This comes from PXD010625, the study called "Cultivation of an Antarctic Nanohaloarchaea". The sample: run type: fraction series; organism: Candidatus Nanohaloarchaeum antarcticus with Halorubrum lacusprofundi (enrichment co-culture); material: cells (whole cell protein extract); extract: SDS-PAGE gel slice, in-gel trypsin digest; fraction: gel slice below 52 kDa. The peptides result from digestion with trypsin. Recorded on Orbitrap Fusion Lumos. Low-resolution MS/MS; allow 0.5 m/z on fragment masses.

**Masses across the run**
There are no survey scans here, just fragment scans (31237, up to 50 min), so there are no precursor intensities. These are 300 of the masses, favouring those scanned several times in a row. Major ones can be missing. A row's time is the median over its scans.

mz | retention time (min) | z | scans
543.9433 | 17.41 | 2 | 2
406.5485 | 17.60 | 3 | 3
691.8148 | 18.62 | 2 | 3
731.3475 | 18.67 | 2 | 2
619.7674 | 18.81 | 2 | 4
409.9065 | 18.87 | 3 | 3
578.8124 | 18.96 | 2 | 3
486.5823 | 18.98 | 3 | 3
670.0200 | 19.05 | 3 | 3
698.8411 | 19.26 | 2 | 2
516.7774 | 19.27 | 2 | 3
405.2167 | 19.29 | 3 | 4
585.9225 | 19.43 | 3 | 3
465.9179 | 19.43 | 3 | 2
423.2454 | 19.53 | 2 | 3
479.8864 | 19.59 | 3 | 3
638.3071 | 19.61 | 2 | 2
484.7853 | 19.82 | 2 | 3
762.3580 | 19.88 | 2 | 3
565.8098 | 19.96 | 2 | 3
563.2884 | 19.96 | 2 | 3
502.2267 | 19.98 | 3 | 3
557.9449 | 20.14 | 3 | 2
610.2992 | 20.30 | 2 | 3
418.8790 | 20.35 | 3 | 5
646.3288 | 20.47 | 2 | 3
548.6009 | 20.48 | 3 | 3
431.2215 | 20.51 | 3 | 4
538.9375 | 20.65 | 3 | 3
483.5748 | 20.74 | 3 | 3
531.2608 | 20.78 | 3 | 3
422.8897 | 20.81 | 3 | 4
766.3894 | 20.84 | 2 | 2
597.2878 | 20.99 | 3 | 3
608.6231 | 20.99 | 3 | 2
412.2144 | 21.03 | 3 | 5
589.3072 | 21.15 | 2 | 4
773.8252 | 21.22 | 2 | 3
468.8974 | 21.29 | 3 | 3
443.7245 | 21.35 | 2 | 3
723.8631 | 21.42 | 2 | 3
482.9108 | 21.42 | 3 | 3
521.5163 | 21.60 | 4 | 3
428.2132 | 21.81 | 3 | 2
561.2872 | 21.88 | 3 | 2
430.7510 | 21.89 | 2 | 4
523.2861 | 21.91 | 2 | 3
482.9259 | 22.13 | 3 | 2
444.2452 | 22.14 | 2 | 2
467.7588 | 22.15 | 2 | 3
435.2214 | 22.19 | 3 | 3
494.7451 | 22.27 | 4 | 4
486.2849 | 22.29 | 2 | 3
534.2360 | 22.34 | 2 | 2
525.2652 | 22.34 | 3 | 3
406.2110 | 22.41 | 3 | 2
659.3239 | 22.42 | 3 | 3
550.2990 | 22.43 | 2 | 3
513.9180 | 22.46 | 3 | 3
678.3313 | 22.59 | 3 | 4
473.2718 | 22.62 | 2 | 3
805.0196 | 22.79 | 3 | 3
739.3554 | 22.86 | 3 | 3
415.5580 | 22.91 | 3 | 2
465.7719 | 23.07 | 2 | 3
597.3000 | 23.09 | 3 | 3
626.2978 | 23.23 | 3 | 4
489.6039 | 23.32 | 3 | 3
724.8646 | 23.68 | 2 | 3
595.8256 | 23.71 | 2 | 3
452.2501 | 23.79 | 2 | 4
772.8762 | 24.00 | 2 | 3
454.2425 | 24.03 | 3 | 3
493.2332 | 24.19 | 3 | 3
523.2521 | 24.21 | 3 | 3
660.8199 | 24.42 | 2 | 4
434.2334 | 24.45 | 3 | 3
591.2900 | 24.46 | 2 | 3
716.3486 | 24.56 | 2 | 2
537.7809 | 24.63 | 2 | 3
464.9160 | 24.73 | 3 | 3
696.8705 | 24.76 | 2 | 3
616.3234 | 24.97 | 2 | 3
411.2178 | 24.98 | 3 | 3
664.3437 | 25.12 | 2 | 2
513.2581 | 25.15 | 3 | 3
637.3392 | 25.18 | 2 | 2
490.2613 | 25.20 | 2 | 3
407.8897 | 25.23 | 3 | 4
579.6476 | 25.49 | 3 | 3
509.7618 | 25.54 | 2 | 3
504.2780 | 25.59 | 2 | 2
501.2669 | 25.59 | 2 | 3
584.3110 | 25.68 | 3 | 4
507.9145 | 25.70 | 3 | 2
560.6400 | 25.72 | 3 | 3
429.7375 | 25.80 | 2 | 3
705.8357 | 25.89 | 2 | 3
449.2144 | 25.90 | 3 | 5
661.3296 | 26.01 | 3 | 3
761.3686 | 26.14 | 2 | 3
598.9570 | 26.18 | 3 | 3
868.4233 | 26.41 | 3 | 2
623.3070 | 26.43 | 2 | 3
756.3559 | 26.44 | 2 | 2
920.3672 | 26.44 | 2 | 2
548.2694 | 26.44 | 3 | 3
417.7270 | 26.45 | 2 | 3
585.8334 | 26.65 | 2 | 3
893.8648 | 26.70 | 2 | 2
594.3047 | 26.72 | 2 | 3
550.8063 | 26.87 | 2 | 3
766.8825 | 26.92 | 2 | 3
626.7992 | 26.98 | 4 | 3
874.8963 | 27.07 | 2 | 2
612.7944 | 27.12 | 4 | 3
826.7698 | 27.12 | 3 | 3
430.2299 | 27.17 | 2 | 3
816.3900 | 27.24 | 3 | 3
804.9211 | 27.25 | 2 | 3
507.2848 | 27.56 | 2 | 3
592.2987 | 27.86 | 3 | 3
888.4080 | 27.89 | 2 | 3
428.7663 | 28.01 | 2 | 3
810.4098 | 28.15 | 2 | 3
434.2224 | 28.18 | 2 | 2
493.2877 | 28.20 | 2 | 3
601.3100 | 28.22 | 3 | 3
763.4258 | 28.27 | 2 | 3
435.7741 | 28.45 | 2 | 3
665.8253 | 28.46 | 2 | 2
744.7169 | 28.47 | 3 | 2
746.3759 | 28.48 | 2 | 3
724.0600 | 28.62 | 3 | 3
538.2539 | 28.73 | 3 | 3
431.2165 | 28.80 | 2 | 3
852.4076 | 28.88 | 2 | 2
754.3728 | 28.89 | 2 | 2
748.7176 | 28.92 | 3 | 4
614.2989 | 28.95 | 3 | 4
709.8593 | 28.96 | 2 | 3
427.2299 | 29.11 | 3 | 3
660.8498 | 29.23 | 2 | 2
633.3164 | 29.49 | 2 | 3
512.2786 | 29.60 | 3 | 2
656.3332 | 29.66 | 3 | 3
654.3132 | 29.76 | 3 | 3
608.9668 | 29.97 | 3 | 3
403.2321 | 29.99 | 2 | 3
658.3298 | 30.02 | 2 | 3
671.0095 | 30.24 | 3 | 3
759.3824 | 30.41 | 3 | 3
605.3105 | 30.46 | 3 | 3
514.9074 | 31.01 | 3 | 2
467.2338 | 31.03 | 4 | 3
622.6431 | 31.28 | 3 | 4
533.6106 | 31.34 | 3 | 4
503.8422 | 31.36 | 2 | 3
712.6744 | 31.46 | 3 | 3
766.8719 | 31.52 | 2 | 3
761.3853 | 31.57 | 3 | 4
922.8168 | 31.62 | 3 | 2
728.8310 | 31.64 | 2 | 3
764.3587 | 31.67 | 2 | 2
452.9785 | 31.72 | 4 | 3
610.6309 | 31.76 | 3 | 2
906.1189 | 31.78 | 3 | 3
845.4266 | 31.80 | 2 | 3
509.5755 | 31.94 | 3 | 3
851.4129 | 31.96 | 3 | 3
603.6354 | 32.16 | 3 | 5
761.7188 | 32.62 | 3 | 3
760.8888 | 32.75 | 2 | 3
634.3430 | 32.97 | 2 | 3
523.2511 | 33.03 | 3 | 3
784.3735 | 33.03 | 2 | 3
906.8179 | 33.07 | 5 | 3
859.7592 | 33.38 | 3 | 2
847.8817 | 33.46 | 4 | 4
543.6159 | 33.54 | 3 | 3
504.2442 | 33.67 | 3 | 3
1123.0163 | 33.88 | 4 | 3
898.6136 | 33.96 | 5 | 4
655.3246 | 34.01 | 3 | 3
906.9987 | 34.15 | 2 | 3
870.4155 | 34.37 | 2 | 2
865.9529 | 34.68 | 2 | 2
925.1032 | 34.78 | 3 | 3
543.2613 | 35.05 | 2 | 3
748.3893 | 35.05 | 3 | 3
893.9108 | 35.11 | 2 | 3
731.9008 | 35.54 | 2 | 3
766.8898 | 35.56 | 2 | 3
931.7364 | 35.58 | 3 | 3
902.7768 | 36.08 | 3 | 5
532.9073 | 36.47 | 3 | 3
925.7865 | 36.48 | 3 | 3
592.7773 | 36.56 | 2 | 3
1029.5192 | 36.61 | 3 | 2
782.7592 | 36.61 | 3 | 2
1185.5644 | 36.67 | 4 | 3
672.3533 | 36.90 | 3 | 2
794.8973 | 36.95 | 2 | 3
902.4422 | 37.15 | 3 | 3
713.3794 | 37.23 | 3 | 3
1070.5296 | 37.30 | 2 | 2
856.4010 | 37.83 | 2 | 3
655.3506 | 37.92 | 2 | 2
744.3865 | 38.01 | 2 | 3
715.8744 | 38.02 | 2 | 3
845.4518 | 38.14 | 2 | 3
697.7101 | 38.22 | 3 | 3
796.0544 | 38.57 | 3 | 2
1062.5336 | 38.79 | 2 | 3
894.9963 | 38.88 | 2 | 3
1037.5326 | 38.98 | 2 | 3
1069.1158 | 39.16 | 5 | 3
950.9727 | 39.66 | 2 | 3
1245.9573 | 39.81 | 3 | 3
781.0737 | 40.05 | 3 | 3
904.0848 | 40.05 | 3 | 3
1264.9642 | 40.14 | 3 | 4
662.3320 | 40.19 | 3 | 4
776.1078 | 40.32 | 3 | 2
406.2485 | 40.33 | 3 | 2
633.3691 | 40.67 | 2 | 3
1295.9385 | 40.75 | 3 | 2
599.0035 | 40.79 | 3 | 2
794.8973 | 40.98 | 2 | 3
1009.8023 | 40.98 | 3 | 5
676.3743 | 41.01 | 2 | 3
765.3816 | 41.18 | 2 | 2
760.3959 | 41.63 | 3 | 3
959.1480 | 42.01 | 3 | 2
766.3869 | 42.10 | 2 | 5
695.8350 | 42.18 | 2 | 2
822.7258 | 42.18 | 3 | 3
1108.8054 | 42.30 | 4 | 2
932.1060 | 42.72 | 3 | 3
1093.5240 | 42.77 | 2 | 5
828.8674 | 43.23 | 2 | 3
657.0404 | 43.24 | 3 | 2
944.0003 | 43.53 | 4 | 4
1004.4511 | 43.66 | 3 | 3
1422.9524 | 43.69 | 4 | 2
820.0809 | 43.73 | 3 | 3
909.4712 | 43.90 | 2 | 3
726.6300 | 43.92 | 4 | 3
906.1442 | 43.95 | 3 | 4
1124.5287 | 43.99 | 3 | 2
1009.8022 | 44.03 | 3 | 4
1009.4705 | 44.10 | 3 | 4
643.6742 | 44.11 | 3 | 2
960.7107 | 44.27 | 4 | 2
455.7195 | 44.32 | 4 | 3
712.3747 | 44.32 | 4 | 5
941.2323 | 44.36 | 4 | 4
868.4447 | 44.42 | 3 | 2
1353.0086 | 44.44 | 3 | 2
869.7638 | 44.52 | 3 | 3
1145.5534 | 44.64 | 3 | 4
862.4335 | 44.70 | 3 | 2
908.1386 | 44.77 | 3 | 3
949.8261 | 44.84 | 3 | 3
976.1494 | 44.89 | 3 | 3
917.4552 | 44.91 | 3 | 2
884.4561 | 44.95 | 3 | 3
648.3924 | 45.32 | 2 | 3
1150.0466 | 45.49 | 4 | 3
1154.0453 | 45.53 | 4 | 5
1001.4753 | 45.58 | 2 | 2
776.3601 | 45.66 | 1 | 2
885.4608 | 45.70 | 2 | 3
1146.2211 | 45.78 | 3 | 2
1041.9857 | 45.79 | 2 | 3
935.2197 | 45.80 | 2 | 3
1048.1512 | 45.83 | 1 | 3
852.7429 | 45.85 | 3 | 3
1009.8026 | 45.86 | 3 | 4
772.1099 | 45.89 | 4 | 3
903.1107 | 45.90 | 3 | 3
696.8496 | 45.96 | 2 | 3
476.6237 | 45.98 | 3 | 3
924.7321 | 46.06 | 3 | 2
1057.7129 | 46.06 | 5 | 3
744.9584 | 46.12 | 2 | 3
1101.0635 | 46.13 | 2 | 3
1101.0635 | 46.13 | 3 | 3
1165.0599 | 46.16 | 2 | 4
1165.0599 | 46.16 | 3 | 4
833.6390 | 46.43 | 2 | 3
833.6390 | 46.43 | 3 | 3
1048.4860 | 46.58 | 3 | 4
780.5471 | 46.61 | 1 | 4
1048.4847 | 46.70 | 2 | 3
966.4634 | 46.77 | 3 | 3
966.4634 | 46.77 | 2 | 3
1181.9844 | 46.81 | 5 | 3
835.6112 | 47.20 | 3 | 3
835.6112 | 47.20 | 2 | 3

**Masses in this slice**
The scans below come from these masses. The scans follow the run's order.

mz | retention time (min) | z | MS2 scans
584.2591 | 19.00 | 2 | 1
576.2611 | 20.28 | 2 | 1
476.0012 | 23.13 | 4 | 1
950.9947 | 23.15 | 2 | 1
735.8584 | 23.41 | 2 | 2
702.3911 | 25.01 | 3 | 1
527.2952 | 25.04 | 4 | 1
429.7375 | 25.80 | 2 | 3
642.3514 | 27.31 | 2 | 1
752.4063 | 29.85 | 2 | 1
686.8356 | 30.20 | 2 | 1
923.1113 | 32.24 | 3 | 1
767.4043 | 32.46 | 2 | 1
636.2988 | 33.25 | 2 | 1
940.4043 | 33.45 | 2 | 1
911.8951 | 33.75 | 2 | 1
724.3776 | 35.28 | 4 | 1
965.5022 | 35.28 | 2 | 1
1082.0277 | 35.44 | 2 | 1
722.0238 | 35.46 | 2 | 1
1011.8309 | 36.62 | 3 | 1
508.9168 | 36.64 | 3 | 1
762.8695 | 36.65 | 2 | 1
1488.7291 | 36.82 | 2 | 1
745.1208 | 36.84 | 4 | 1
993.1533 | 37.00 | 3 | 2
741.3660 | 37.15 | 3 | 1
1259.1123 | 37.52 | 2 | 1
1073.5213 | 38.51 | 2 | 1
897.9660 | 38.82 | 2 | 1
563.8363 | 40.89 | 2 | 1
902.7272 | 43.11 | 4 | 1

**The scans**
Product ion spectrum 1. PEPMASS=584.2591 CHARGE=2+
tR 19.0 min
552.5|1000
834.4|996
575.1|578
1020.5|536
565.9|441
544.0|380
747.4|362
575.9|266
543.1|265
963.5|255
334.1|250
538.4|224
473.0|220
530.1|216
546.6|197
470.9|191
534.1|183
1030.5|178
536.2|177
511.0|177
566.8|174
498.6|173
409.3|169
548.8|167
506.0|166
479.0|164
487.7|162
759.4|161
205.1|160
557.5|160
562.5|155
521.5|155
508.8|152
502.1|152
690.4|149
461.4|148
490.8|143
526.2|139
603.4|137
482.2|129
Interpreted peaks:
b(2)	205.1
b(3)	334.1
y(3)	409.3
y(9) 2+	482.2
y(10) 2+	511.0
p-H2O 2+	575.1
y(5)	603.4
y(6)	690.4
y(7)	747.4
b(8)	759.4
y(8)	834.4
y(9)	963.5
y(10)	1020.5
Ranking:
1. M[Oxidation]GESGSGHYVK (99%)

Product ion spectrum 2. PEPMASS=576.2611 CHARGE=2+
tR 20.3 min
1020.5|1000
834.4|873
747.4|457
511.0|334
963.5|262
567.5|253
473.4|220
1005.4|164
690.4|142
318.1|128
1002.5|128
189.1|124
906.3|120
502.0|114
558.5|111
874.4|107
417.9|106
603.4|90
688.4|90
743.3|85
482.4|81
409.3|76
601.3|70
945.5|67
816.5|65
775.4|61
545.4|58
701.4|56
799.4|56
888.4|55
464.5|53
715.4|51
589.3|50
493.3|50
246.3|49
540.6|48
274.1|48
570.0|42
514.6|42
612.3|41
Compared with scan 1, the neutral mass is about 16.00 Da lighter. The peaks in common include that scan's y(5), y(6), y(7), y(8), y(9), y(9) 2+, y(10) and y(10) 2+. Moved by the same mass: scan 1's b(2) to 189.1, b(3) to 318.1, b(8) to 743.3.
Interpreted peaks:
b(2)	189.1
y(2)	246.3
b(3)	318.1
y(3)	409.3
y(8) 2+	417.9
y(9)-H2O 2+	473.4
y(9) 2+	482.4
y(10)-H2O 2+	502.0
y(10) 2+	511.0
p-H2O 2+	567.5
y(5)	603.4
y(6)	690.4
a(8)	715.4
b(8)	743.3
y(7)	747.4
y(8)-H2O	816.5
y(8)	834.4
b(9)-H2O	888.4
b(9)	906.3
y(9)-H2O	945.5
y(9)	963.5
y(10)-H2O	1002.5
b(10)	1005.4
y(10)	1020.5
Ranking:
1. MGESGSGHYVK (99%)

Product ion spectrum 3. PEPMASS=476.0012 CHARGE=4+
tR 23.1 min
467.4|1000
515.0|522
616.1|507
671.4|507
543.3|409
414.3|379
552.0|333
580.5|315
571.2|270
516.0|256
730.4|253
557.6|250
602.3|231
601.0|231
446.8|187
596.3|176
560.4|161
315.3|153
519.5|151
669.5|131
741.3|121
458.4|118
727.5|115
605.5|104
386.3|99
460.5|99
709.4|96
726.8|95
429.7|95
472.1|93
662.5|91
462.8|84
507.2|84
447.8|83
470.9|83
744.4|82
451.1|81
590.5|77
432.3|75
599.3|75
Interpreted peaks:
b(3)	315.3
b(4)	414.3
b(5)	543.3
y(10) 2+	580.5
y(5)	602.3
y(11) 2+	616.1
b(6)	671.4
y(6)	730.4
y(13) 2+	744.4
Ranking:
1. RSAVEQAEGDKQSNIIR (99%)

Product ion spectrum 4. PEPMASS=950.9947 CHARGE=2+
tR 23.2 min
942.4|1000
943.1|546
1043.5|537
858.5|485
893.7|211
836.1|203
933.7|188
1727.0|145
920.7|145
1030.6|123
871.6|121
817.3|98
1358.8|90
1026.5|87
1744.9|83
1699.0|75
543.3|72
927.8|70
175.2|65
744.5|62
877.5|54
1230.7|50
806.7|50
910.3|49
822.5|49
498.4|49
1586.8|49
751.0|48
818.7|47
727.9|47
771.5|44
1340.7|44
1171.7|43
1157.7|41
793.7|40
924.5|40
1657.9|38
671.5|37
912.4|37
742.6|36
The same neutral mass as scan 3, in a different charge state and at about the same time. Shared peaks include scan 3's b(5), b(6) and y(13) 2+.
Interpreted peaks:
y(1)	175.2
y(4)-NH3	498.4
b(5)	543.3
b(6)	671.5
b(7)	742.6
y(13) 2+	744.5
b(14) 2+	751.0
y(7)	858.5
b(8)	871.6
p-H2O 2+	942.4
b(10)-NH3	1026.5
y(9)	1030.6
b(10)	1043.5
b(11)	1171.7
y(11)	1230.7
y(12)-H2O	1340.7
y(12)	1358.8
y(14)	1586.8
y(15)	1657.9
a(16)	1699.0
b(16)	1727.0
y(16)	1744.9
Ranking:
1. RSAVEQAEGDKQSNIIR (99%)

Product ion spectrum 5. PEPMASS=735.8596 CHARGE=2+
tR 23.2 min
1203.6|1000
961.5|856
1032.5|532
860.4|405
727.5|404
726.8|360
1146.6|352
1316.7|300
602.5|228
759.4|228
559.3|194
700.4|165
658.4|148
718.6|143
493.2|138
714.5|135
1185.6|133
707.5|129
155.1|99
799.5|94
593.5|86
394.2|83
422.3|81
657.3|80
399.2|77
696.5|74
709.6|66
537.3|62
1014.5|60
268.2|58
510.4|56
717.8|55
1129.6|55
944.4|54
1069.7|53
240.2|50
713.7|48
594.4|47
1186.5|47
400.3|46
Interpreted peaks:
b(2)	155.1
a(3)	240.2
b(3)	268.2
y(3)	399.2
b(5)-NH3	422.3
b(6)-NH3	493.2
b(6)	510.4
y(4)	559.3
y(11)-H2O 2+ or b(7)-H2O	593.5
y(11) 2+	602.5
y(5)	658.4
y(13) 2+	707.5
p-H2O 2+	726.8
y(6)	759.4
y(7)	860.4
y(8)-NH3	944.4
y(8)	961.5
y(9)-H2O	1014.5
y(9)	1032.5
y(10)-NH3	1129.6
y(10)	1146.6
y(11)-H2O	1185.6
y(11)	1203.6
y(12)	1316.7
Ranking:
1. GPIGNATTTVC[Carbamidomethyl]HSR (99%)

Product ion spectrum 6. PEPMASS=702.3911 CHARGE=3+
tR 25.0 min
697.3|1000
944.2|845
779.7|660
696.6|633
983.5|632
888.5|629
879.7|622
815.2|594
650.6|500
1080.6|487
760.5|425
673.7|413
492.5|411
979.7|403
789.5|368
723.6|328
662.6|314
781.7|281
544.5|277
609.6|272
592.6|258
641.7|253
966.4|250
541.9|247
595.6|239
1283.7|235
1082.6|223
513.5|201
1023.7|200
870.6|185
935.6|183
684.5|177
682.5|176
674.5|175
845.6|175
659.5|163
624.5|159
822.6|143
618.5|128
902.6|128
Interpreted peaks:
y(8) 2+	513.5
y(9) 2+	541.9
y(4)	544.5
b(13) 2+	609.6
b(6)	624.5
y(19) 3+	650.6
y(5)	659.5
b(14) 2+	673.7
p-H2O 3+	696.6
b(7)	723.6
y(6)	760.5
b(16) 2+	781.7
b(8)	822.6
b(17) 2+	845.6
y(7)-H2O	870.6
b(9)	879.7
y(7)	888.5
b(19) 2+ or y(19)-H2O 2+	966.4
b(11)	1023.7
b(12)	1080.6
y(9)	1082.6
y(12)	1283.7
Ranking:
1. RPGVTLVVGGSGHQTDQLKR (99%)

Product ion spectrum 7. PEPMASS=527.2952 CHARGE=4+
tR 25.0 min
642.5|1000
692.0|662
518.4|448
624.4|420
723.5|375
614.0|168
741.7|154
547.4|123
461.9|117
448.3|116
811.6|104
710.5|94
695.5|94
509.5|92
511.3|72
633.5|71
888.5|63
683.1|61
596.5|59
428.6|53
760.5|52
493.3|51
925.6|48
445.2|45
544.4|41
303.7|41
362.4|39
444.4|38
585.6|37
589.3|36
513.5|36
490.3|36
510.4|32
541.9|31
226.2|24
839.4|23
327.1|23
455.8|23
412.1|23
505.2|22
Interpreted peaks:
a(2)	226.2
b(7) 2+	362.4
y(13) 3+	461.9
b(5)-H2O	493.3
b(5)	511.3
y(8) 2+	513.5
y(9) 2+	541.9
y(4)	544.4
y(11) 2+	614.0
b(6)	624.4
y(12) 2+	642.5
y(13) 2+	692.0
a(7)	695.5
b(7)	723.5
y(14) 2+	741.7
y(6)	760.5
y(7)	888.5
Ranking:
1. RPGVTLVVGGSGHQTDQLKR picked at isotope +1 (99%)

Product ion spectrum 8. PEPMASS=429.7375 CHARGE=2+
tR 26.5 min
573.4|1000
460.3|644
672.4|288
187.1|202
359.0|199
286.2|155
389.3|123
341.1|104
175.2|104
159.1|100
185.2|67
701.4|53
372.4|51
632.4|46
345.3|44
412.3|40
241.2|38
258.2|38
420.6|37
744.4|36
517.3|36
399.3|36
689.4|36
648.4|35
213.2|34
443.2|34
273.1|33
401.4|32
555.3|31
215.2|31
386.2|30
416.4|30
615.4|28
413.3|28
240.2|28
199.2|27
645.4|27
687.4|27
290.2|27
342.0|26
Interpreted peaks:
a(2)	159.1
y(1)	175.2
b(2)	187.1
a(3)	258.2
y(2)-NH3	273.1
b(3)	286.2
y(2)	290.2
y(3)	389.3
b(4)	399.3
y(4)-NH3	443.2
y(4)	460.3
y(5)-H2O	555.3
y(5)	573.4
y(6)	672.4
Ranking:
1. DAVLAVDR (99%)

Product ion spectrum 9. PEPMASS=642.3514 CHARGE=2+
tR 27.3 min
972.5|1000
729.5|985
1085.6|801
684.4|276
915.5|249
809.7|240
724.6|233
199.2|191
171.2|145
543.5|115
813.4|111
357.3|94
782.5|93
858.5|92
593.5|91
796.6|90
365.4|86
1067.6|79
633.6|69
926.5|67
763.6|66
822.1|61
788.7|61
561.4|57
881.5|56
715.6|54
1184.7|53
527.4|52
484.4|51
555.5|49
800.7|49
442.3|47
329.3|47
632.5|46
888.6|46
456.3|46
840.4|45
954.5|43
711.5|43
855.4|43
Interpreted peaks:
a(2)	171.2
b(2)	199.2
y(7) 2+	365.4
a(6)	527.4
y(11) 2+	543.5
b(6)	555.5
y(5)	561.4
y(6)	632.5
p-H2O 2+	633.6
y(7)-H2O	711.5
y(7)	729.5
y(8)-H2O	840.4
y(8)	858.5
y(9)	915.5
y(10)-H2O	954.5
y(10)	972.5
y(11)-H2O	1067.6
y(11)	1085.6
y(12)	1184.7
Ranking:
1. VVIGGEPAGRETV (99%)

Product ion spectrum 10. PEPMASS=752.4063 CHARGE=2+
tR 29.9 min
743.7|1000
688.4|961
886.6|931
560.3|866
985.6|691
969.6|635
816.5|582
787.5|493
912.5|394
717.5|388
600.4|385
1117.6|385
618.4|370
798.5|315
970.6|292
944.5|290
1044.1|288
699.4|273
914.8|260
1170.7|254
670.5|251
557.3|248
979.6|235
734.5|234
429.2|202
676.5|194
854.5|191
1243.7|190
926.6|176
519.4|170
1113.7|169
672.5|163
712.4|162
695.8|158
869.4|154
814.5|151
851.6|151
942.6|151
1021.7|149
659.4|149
Interpreted peaks:
b(5)	519.4
y(10) 2+	557.3
y(5)	560.3
b(6)-H2O	600.4
b(6)	618.4
y(12) 2+	659.4
y(6)-H2O	670.5
y(6)	688.4
b(7)-H2O	699.4
b(7)	717.5
p-H2O 2+	743.7
y(7)	787.5
b(8)-H2O	798.5
b(8)	816.5
y(8)	886.6
b(9)-H2O	926.6
b(9)	944.5
y(9)	985.6
y(10)	1113.7
y(11)	1170.7
b(12)	1243.7
Ranking:
1. EGFGKVVVKPDSEL (99%)

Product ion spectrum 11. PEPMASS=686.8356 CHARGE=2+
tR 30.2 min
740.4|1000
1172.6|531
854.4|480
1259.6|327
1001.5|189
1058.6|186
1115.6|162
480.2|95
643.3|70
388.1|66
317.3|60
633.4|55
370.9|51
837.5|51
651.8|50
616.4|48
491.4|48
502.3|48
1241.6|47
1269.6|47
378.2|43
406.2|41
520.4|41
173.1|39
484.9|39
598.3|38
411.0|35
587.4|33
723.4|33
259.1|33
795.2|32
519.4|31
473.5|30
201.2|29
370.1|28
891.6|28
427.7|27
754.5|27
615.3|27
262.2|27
Interpreted peaks:
a(2)	173.1
b(2)	201.2
y(3)	317.3
y(6) 2+	370.9
y(7) 2+	427.7
y(4)	480.2
a(6)	491.4
b(6)	519.4
b(7)-H2O	615.3
b(7)-NH3	616.4
b(7)	633.4
y(5)	643.3
y(6)-NH3	723.4
y(6)	740.4
y(7)	854.4
y(8)	1001.5
y(9)	1058.6
y(10)	1115.6
y(11)	1172.6
y(12)-H2O	1241.6
y(12)	1259.6
Ranking:
1. LSGGGFNPYYAAR (99%)

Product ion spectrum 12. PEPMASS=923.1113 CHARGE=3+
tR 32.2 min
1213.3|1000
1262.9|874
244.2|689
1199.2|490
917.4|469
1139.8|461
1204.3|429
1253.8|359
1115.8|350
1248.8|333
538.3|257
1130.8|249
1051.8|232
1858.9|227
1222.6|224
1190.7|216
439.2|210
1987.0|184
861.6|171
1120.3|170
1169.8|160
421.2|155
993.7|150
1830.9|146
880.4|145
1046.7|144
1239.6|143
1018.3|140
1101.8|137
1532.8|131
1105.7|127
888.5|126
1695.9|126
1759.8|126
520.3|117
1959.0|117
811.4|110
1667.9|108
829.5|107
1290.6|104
Interpreted peaks:
y(2)	244.2
b(4)-H2O	421.2
b(4)	439.2
b(5)-H2O	520.3
b(5)	538.3
b(7)-H2O	811.4
b(7)	829.5
y(23) 3+	880.4
p-H2O 3+	917.4
b(17) 2+	1018.3
b(18) 2+	1046.7
y(18) 2+	1051.8
b(9)	1105.7
y(19) 2+	1115.8
b(20)-H2O 2+	1130.8
b(20) 2+	1139.8
b(21)-H2O 2+	1204.3
b(21) 2+	1213.3
y(21) 2+	1222.6
b(22)-H2O 2+	1253.8
b(22) 2+	1262.9
Ranking:
1. EGHDVKYYIEAESDREIGEGFVPK (99%)

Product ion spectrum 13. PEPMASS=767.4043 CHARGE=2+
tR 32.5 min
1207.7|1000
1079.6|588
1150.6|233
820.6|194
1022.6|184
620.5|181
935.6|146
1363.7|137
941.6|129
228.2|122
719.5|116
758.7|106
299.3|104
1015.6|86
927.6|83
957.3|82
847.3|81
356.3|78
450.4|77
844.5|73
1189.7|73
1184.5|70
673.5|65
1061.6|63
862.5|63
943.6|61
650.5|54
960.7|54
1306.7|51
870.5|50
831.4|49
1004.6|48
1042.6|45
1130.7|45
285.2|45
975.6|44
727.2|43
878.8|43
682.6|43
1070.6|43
Interpreted peaks:
b(3)	228.2
y(2)-H2O	285.2
a(4)	299.3
a(5)	356.3
y(3)	450.4
y(5)	620.5
y(14)-H2O 2+	673.5
y(14) 2+	682.6
y(6)	719.5
p-H2O 2+	758.7
y(7)	820.6
y(8)	935.6
a(12)	943.6
y(9)-H2O	1004.6
y(9)	1022.6
y(10)-H2O	1061.6
y(10)	1079.6
y(11)	1150.6
y(12)-H2O	1189.7
y(12)	1207.7
y(13)	1306.7
y(14)	1363.7
Ranking:
1. VAGVGAGSDTVGLFQR (99%)

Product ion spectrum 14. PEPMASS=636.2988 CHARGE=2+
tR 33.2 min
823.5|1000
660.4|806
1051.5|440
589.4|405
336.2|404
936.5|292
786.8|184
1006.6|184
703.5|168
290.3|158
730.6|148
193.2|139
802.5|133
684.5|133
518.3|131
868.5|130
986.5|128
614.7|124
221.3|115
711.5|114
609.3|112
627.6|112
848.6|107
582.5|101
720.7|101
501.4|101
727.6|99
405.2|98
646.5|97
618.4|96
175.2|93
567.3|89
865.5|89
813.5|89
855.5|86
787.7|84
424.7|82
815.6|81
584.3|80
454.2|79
Interpreted peaks:
y(1)	175.2
a(2)	193.2
b(2)	221.3
y(2)	290.3
b(3)	336.2
y(3)	405.2
y(4)-NH3	501.4
y(4)	518.3
a(5)	584.3
y(5)	589.4
p-H2O 2+	627.6
y(6)	660.4
y(7)	823.5
y(8)	936.5
y(9)	1051.5
Ranking:
1. GYDLYAAIDDR (99%)

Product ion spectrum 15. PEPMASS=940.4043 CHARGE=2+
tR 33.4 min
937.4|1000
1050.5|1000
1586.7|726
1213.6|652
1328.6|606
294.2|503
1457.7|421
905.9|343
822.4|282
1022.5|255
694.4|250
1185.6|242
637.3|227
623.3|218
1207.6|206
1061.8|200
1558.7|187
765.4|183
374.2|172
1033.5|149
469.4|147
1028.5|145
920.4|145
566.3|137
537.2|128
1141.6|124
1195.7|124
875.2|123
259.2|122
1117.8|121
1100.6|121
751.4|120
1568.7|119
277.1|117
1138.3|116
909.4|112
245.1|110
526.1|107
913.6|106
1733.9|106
Interpreted peaks:
y(2)-NH3	277.1
y(2)	294.2
b(8) 2+	469.4
b(5)	623.3
b(6)	694.4
b(7)	822.4
a(8)	909.4
b(8)-NH3	920.4
b(8)	937.4
a(9)	1022.5
b(9)-NH3	1033.5
b(9)	1050.5
a(10)	1185.6
b(10)-H2O	1195.7
b(10)	1213.6
b(11)	1328.6
b(12)	1457.7
a(13)	1558.7
b(13)-H2O	1568.7
b(13)	1586.7
b(14)	1733.9
Ranking:
1. DAIEH[Carbamidomethyl]AQDLYDEEFQ (30%)
2. DAIEHAQD[Carbamidomethyl]LYDEEFQ (15%)
3. D[Carbamidomethyl]AIEHAQDLYDEEFQ (15%)
4. DAIE[Carbamidomethyl]HAQDLYDEEFQ (10%)
5. something unlisted (30%)
Positional isomers that this scan does not fully resolve.

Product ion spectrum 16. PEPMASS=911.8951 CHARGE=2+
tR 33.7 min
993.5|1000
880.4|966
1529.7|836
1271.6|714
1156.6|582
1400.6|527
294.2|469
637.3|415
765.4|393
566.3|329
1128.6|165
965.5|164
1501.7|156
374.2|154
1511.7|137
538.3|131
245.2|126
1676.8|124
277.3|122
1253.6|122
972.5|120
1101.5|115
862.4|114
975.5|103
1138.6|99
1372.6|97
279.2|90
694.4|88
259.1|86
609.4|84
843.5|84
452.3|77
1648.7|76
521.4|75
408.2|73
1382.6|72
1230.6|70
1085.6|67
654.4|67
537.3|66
Interpreted peaks:
y(2)	294.2
b(7)-H2O 2+	374.2
a(5)	538.3
b(5)	566.3
a(6)	609.4
b(6)	637.3
b(7)	765.4
b(8)-H2O	862.4
b(8)	880.4
a(9)	965.5
b(9)-H2O	975.5
b(9)	993.5
a(10)	1128.6
b(10)-H2O	1138.6
b(10)	1156.6
b(11)-H2O	1253.6
b(11)	1271.6
a(12)	1372.6
b(12)-H2O	1382.6
b(12)	1400.6
a(13)	1501.7
b(13)-H2O	1511.7
b(13)	1529.7
a(14)	1648.7
b(14)	1676.8
Ranking:
1. DAIEHAQDLYDEEFQ (99%)

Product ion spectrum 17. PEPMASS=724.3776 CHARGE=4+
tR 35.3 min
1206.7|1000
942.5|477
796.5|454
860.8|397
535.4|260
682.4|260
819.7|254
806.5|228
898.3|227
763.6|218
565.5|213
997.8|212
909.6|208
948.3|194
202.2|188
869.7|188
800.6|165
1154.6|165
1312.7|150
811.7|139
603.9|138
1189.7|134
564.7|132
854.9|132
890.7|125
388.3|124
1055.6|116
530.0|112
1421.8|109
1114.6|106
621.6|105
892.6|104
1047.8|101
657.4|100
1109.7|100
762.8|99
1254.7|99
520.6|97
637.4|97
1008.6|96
Interpreted peaks:
b(2)	202.2
y(3)	388.3
y(4)	535.4
y(10) 2+	603.9
y(5)	682.4
y(6)	796.5
y(22) 3+	806.5
y(14) 2+	811.7
y(23) 3+	860.8
y(16) 2+	890.7
y(24) 3+	898.3
y(7)	909.6
y(17) 2+	948.3
y(18) 2+	997.8
y(8)	1008.6
y(9)	1109.7
b(10)	1114.6
b(11)-NH3	1154.6
y(10)-NH3	1189.7
y(10)	1206.7
b(12)-H2O	1254.7
y(12)	1421.8
Ranking:
1. SNLYGEHVVDGTTVSKPTVINFFVNR picked at isotope +1 (99%)

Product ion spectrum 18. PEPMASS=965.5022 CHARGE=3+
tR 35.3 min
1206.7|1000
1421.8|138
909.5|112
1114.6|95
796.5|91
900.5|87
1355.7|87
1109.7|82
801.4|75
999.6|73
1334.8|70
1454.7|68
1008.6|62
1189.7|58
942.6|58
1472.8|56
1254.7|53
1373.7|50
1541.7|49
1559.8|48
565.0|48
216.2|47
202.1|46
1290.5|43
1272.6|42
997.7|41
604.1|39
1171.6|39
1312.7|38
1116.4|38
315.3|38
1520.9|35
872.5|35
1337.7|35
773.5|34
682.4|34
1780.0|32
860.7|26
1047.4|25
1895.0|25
Interpreted peaks:
b(2)	202.1
b(3)	315.3
y(10) 2+	604.1
y(5)	682.4
y(6)	796.5
b(7)	801.4
y(23) 3+	860.7
a(8)	872.5
b(8)	900.5
y(7)	909.5
y(18) 2+	997.7
b(9)	999.6
y(8)	1008.6
y(19) 2+	1047.4
y(9)	1109.7
b(10)	1114.6
b(11)	1171.6
y(10)-NH3	1189.7
y(10)	1206.7
b(12)-H2O	1254.7
b(12)	1272.6
y(23) 2+	1290.5
y(11)	1334.8
y(24)-H2O 2+	1337.7
b(13)-H2O	1355.7
b(13)	1373.7
y(12)	1421.8
b(14)-H2O	1454.7
b(14)	1472.8
y(13)	1520.9
b(15)-H2O	1541.7
b(15)	1559.8
y(16)	1780.0
y(17)	1895.0
Ranking:
1. SNLYGEHVVDGTTVSKPTVINFFVNR picked at isotope +1 (99%)

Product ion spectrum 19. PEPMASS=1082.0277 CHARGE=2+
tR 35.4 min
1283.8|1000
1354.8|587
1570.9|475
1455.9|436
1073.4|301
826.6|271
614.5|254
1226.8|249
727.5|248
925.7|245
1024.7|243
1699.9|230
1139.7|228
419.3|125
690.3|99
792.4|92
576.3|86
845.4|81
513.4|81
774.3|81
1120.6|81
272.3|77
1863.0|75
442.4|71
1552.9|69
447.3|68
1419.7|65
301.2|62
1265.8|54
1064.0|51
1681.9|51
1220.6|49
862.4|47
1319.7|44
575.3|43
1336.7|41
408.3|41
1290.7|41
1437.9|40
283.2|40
Interpreted peaks:
y(2)	272.3
b(3)-H2O	283.2
b(3)	301.2
y(4)	442.4
b(4)-NH3	447.3
y(5)	513.4
b(5)-H2O	575.3
b(5)-NH3	576.3
y(6)	614.5
b(6)-H2O	690.3
y(7)	727.5
b(7)-NH3	792.4
y(8)	826.6
b(8)-H2O	862.4
y(9)	925.7
y(10)	1024.7
p-H2O 2+	1073.4
y(11)	1139.7
b(12)-H2O	1220.6
y(12)	1226.8
y(13)-H2O	1265.8
y(13)	1283.8
b(13)-H2O	1319.7
y(14)-H2O	1336.7
y(14)	1354.8
b(14)-NH3	1419.7
y(15)-H2O	1437.9
y(15)	1455.9
y(16)-H2O	1552.9
y(16)	1570.9
y(17)-H2O	1681.9
y(17)	1699.9
y(18)	1863.0
Ranking:
1. QGDYEDTAGSDVVVITAGIPR (99%)

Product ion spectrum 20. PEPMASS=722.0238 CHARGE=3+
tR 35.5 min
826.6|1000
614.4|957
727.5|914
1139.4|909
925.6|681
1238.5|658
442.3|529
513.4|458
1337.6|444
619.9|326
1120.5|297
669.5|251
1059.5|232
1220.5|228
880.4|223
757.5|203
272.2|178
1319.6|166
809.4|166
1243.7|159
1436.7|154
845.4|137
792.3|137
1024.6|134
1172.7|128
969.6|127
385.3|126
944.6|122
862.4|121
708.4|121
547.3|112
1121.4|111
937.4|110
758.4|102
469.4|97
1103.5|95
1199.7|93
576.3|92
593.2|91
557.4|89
Interpreted peaks:
y(2)	272.2
y(3)	385.3
y(4)	442.3
b(9) 2+	469.4
y(5)	513.4
b(5)	593.2
y(6)	614.4
b(12) 2+	619.9
b(13) 2+	669.5
b(6)	708.4
y(7)	727.5
b(7)-NH3	792.3
b(7)	809.4
y(8)	826.6
b(8)-H2O	862.4
b(8)	880.4
y(9)	925.6
b(9)	937.4
y(10)	1024.6
b(11)	1139.4
b(12)-H2O	1220.5
b(12)	1238.5
b(13)-H2O	1319.6
b(13)	1337.6
b(14)	1436.7
Ranking:
1. QGDYEDTAGSDVVVITAGIPR picked at isotope +1 (99%)

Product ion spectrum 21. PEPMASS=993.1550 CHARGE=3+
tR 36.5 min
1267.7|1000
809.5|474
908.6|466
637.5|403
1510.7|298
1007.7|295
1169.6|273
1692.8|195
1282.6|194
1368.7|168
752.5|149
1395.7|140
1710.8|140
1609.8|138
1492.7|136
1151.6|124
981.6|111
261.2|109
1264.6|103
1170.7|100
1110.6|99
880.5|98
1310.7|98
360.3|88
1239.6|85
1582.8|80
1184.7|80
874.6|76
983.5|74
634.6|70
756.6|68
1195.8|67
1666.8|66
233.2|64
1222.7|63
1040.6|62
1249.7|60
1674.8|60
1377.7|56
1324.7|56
Interpreted peaks:
y(11) 2+	634.6
y(5)	637.5
y(6)	752.5
y(7)	809.5
y(8)	908.6
b(9)	983.5
y(9)	1007.7
b(10)	1040.6
b(11)-H2O	1151.6
b(11)	1169.6
y(10)	1170.7
y(11)-H2O	1249.7
b(12)-H2O	1264.6
y(11)	1267.7
b(12)	1282.6
y(12)	1368.7
b(13)-H2O	1377.7
b(13)	1395.7
b(14)-H2O	1492.7
b(14)	1510.7
y(14)	1582.8
b(15)	1609.8
b(16)-H2O	1692.8
b(16)	1710.8
Ranking:
1. EAAEETTNHGELLDVTPYVVGN[Deamidated]SVYLR (98%)

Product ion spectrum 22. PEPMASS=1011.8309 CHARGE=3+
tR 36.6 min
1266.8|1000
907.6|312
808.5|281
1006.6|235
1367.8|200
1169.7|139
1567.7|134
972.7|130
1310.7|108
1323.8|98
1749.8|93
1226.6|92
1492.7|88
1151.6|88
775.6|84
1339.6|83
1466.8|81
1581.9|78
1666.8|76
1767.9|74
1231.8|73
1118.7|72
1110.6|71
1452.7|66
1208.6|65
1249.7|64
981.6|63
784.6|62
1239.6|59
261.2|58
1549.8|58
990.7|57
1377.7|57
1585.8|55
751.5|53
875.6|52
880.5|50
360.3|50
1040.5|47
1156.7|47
Interpreted peaks:
y(6)	751.5
b(14)-H2O 2+	775.6
b(14) 2+	784.6
y(7)	808.5
b(16)-H2O 2+	875.6
y(8)	907.6
y(9)	1006.6
b(9)	1040.5
y(20) 2+	1151.6
y(10)	1169.7
b(11)-H2O	1208.6
b(11)	1226.6
y(11)-NH3	1249.7
y(11)	1266.8
b(12)	1339.6
y(12)	1367.8
y(13)	1466.8
b(14)-H2O	1549.8
b(14)	1567.7
y(14)	1581.9
b(15)	1666.8
b(16)-H2O	1749.8
b(16)	1767.9
Ranking:
1. EAAEETTNH[Carbamidomethyl]GELLDVTPYVVGNSVYLR (20%)
2. EAAEETTNHGE[Carbamidomethyl]LLDVTPYVVGNSVYLR (5%)
3. something unlisted (75%)
Positional isomers that this scan does not fully resolve.

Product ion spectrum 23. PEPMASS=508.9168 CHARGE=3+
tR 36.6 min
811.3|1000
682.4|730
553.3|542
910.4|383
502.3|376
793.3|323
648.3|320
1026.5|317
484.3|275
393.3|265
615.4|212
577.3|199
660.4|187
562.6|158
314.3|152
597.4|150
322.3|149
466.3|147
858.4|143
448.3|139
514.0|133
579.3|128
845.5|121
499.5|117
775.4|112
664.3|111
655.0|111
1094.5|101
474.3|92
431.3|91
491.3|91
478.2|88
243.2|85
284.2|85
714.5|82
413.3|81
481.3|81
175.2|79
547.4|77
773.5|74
Interpreted peaks:
y(1)	175.2
b(3)-H2O	284.2
y(2)	322.3
y(3)	393.3
b(4)-H2O or b(8)-H2O 2+	413.3
b(4)	431.3
a(5)	474.3
b(5)-H2O	484.3
b(5)	502.3
y(9) 2+	547.4
y(4)	553.3
b(6)-H2O	597.4
b(6)	615.4
y(5)-H2O	664.3
y(5)	682.4
b(7)	714.5
y(6)	811.3
y(7)	910.4
y(9)	1094.5
Ranking:
1. STIEAIVEEC[Carbamidomethyl]AFR (99%)

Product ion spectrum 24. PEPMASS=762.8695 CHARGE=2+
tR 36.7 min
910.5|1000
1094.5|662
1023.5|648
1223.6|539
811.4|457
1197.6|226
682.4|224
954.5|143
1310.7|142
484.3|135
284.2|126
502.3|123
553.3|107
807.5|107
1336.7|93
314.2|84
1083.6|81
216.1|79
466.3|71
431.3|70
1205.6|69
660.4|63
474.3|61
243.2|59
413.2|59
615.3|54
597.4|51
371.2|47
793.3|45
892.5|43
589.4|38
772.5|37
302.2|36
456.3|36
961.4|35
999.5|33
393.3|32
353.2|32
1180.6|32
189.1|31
The same neutral mass as scan 23, at another charge and at about the same time. The peaks in common include scan 23's b(5), b(6), y(3), y(4), y(5), y(6), y(7) and y(9).
Interpreted peaks:
b(2)	189.1
b(3)-H2O	284.2
b(3)	302.2
y(3)	393.3
b(4)-H2O	413.2
b(4)	431.3
a(5)	474.3
b(5)-H2O	484.3
b(5)	502.3
y(4)	553.3
b(6)-H2O	597.4
b(6)	615.3
y(5)	682.4
y(6)-H2O	793.3
y(6)	811.4
y(7)-H2O	892.5
y(7)	910.5
b(9)-H2O	954.5
y(8)	1023.5
y(9)	1094.5
y(10)-H2O	1205.6
y(10)	1223.6
y(11)	1336.7
Ranking:
1. STIEAIVEEC[Carbamidomethyl]AFR (99%)

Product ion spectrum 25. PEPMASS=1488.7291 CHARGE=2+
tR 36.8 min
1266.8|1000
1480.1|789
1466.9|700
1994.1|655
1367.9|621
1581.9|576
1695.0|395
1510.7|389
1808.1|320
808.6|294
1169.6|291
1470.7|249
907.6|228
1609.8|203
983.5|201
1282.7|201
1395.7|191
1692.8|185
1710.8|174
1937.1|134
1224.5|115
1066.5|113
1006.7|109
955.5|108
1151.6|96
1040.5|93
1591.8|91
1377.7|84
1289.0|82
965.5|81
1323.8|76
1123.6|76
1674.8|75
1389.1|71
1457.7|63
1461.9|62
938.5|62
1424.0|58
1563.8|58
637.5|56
Compared with scan 21, this peptide measures about 1.00 Da lighter. Shared peaks include scan 21's b(9), b(10), b(12), b(13), b(14), b(15), b(16) and y(5).
Interpreted peaks:
y(5)	637.5
y(7)	808.6
y(8)	907.6
a(9)	955.5
b(9)-H2O	965.5
b(9)	983.5
y(9)	1006.7
b(10)	1040.5
y(19) 2+	1066.5
b(11)-H2O	1151.6
b(11) or y(10)	1169.6
y(22) 2+	1224.5
y(11)	1266.8
b(12)	1282.7
y(23) 2+	1289.0
y(12)	1367.9
b(13)-H2O	1377.7
y(25) 2+	1389.1
b(13)	1395.7
y(13)	1466.9
p-H2O 2+	1480.1
b(14)	1510.7
y(14)-H2O	1563.8
y(14)	1581.9
b(15)-H2O	1591.8
b(15)	1609.8
b(16)-H2O	1692.8
y(15)	1695.0
b(16)	1710.8
y(16)	1808.1
y(17)	1937.1
y(18)	1994.1
Ranking:
1. EAAEETTNHGELLDVTPYVVGNSVYLR (99%)

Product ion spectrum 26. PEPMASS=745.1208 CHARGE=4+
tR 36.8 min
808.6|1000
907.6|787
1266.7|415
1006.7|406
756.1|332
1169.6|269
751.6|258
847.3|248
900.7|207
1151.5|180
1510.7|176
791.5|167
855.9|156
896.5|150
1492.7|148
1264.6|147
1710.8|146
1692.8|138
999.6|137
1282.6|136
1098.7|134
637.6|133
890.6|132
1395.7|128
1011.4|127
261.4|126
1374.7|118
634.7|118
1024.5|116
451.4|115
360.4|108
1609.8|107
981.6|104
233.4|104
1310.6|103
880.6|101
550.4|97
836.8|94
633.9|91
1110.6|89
Interpreted peaks:
y(3)	451.4
y(4)	550.4
y(11) 2+	633.9
y(5)	637.6
y(6)	751.6
b(14) 2+	756.1
y(14) 2+ or y(7)-NH3	791.5
y(7)	808.6
b(16) 2+	855.9
y(8)-NH3	890.6
y(8)	907.6
y(9)	1006.7
b(11)-H2O	1151.5
y(10) or b(11)	1169.6
b(12)-H2O	1264.6
y(11)	1266.7
b(12)	1282.6
b(13)	1395.7
b(14)-H2O	1492.7
b(14)	1510.7
b(15)	1609.8
b(16)-H2O	1692.8
b(16)	1710.8
Ranking:
1. EAAEETTNHGELLDVTPYVVGNSVYLR picked at isotope +1 (99%)

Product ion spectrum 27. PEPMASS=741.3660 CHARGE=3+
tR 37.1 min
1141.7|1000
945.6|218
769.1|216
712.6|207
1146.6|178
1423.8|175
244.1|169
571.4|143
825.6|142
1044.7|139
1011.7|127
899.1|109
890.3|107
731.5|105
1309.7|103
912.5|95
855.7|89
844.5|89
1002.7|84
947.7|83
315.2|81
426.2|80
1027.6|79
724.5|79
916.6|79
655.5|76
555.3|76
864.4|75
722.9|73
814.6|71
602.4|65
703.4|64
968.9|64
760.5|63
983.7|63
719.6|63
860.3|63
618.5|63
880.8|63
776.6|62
Interpreted peaks:
b(5)-H2O	426.2
b(6)-H2O	555.3
y(12)-H2O 2+	703.4
y(12) 2+	712.6
y(13) 2+	769.1
y(14) 2+	825.6
y(15) 2+	890.3
y(8)	916.6
y(16) 2+	947.7
y(18)-H2O 2+	1002.7
y(18) 2+	1011.7
y(9)-H2O	1027.6
y(10)	1146.6
y(11)	1309.7
y(12)	1423.8
Ranking:
1. EAGADELINYTEENLKDAVK (90%)

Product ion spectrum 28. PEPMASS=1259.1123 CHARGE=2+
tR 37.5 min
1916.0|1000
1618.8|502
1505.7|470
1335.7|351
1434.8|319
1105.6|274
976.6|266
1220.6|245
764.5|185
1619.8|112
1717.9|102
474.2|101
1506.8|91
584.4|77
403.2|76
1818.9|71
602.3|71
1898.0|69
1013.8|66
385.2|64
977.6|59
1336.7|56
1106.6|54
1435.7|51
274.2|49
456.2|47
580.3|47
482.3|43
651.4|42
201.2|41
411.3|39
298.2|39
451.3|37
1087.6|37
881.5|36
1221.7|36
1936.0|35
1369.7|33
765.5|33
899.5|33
Interpreted peaks:
b(3)	274.2
b(4)-H2O	385.2
b(4)	403.2
y(3)	451.3
b(5)-H2O	456.2
b(5)	474.2
y(4)	580.3
b(6)-H2O	584.4
b(6)	602.3
y(5)	651.4
y(6)	764.5
y(6) isotope	765.5
b(9)-H2O	881.5
b(9)	899.5
y(8)	976.6
y(8) isotope	977.6
y(9)-H2O	1087.6
y(9)	1105.6
y(9) isotope	1106.6
y(10)	1220.6
y(10) isotope	1221.7
y(11)	1335.7
y(11) isotope	1336.7
y(12)	1434.8
y(12) isotope	1435.7
y(13)	1505.7
y(13) isotope	1506.8
y(14)	1618.8
y(14) isotope	1619.8
y(15)	1717.9
y(16)	1818.9
y(17)-H2O	1898.0
y(17)	1916.0
Ranking:
1. SDAEAQPTVLAVDDEPDLAELYR (90%)

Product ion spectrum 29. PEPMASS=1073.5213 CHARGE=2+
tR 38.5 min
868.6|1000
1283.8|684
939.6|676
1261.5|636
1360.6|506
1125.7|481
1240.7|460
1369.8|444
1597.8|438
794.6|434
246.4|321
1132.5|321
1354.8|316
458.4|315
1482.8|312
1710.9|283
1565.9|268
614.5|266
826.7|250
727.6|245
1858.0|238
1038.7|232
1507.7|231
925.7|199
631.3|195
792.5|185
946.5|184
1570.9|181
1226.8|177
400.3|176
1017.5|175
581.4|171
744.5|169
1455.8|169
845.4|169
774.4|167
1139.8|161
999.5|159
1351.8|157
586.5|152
Against scan 19, the neutral mass is about 17.01 Da lighter. Shared peaks include that scan's y(8), y(9), y(11), y(12), y(13), y(14), y(15) and y(16).
Interpreted peaks:
y(6)	614.5
y(7)	727.6
b(7)-H2O	774.4
b(7)	792.5
y(8)	826.7
b(8)-H2O	845.4
y(9)	925.7
y(11)	1139.8
y(12)	1226.8
y(13)	1283.8
y(14)	1354.8
y(15)	1455.8
y(16)	1570.9
b(19)-NH3	1858.0
Ranking:
1. [Gln->pyro-Glu]-QGDYEDTAGSDVVVITAGIPR (99%)

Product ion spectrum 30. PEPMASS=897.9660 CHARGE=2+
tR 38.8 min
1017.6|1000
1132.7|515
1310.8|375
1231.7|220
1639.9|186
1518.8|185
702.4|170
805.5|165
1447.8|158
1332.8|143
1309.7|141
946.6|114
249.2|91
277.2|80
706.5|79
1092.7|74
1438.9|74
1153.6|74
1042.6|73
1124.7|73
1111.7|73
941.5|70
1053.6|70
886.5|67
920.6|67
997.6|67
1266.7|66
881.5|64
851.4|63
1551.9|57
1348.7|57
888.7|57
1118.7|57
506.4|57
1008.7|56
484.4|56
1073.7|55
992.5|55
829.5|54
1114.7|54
Interpreted peaks:
a(2)	249.2
b(2)	277.2
y(4)	506.4
y(6)	706.5
y(7)	805.5
y(8)	920.6
y(9)	1017.6
y(10)-H2O	1114.7
y(10)	1132.7
y(11)	1231.7
y(12)	1332.8
y(13)	1447.8
y(14)	1518.8
Ranking:
1. LYADTVDPDVTVLFAR (99%)

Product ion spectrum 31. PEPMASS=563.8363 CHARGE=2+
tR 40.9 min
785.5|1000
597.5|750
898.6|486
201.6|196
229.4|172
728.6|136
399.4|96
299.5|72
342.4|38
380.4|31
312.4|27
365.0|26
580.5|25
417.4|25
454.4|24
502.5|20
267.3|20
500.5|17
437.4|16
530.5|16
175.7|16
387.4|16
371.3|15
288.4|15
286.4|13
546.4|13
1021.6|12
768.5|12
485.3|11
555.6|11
Interpreted peaks:
b(2)	229.4
y(5) 2+	299.5
b(3)	342.4
y(6) 2+	365.0
y(3)	387.4
b(4)	399.4
y(4)	500.5
b(5)	530.5
y(5)-NH3	580.5
y(5)	597.5
y(6)	728.6
y(7)	785.5
y(8)	898.6
Ranking:
1. DLLGMPLVLR (99%)

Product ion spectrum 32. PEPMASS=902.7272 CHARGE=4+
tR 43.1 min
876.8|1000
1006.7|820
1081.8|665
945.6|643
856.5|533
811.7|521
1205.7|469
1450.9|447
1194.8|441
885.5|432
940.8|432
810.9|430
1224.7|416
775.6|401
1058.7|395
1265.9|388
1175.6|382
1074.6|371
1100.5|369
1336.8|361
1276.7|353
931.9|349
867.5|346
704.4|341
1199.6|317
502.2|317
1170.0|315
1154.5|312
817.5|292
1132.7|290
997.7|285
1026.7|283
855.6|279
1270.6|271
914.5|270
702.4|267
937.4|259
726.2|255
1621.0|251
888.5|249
Interpreted peaks:
y(19)-H2O 3+ or y(19)-NH3 3+	702.4
y(13) 2+	726.2
y(14) 2+	775.6
y(7)	867.5
y(16) 2+	876.8
b(8)	937.4
y(17) 2+	940.8
y(9)	1081.8
b(9)	1100.5
y(21) 2+	1170.0
y(10)	1194.8
b(10)	1199.6
y(11)	1265.9
b(11)	1270.6
y(12)	1336.8
y(13)	1450.9
y(15)	1621.0
Ranking:
1. MKFEGTENYVATDELQMAVNAAITLQRPLLIK (90%)

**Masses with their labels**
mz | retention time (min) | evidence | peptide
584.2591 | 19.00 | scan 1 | M[Oxidation]GESGSGHYVK
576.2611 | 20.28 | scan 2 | MGESGSGHYVK
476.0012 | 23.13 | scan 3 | RSAVEQAEGDKQSNIIR
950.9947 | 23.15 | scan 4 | RSAVEQAEGDKQSNIIR
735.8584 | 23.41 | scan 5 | GPIGNATTTVC[Carbamidomethyl]HSR
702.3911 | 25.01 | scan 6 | RPGVTLVVGGSGHQTDQLKR
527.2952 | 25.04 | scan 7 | RPGVTLVVGGSGHQTDQLKR picked at isotope +1
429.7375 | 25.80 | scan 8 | DAVLAVDR
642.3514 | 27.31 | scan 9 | VVIGGEPAGRETV
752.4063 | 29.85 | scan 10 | EGFGKVVVKPDSEL
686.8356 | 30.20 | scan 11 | LSGGGFNPYYAAR
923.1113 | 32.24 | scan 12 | EGHDVKYYIEAESDREIGEGFVPK
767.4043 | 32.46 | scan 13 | VAGVGAGSDTVGLFQR
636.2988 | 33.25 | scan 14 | GYDLYAAIDDR
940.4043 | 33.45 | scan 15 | DAIEH[Carbamidomethyl]AQDLYDEEFQ (only a guess)
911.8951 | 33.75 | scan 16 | DAIEHAQDLYDEEFQ
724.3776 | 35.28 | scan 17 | SNLYGEHVVDGTTVSKPTVINFFVNR picked at isotope +1
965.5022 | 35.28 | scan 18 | SNLYGEHVVDGTTVSKPTVINFFVNR picked at isotope +1
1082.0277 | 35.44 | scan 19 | QGDYEDTAGSDVVVITAGIPR
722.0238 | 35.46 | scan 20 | QGDYEDTAGSDVVVITAGIPR picked at isotope +1
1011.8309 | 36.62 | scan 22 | EAAEETTNH[Carbamidomethyl]GELLDVTPYVVGNSVYLR (only a guess)
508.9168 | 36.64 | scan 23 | STIEAIVEEC[Carbamidomethyl]AFR
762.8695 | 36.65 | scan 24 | STIEAIVEEC[Carbamidomethyl]AFR
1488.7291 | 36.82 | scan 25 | EAAEETTNHGELLDVTPYVVGNSVYLR
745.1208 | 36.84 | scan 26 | EAAEETTNHGELLDVTPYVVGNSVYLR picked at isotope +1
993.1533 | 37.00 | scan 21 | EAAEETTNHGELLDVTPYVVGN[Deamidated]SVYLR
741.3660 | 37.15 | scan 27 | EAGADELINYTEENLKDAVK
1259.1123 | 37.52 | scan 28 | SDAEAQPTVLAVDDEPDLAELYR
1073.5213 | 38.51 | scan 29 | [Gln->pyro-Glu]-QGDYEDTAGSDVVVITAGIPR
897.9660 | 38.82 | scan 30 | LYADTVDPDVTVLFAR
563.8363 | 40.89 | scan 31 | DLLGMPLVLR
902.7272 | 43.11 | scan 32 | MKFEGTENYVATDELQMAVNAAITLQRPLLIK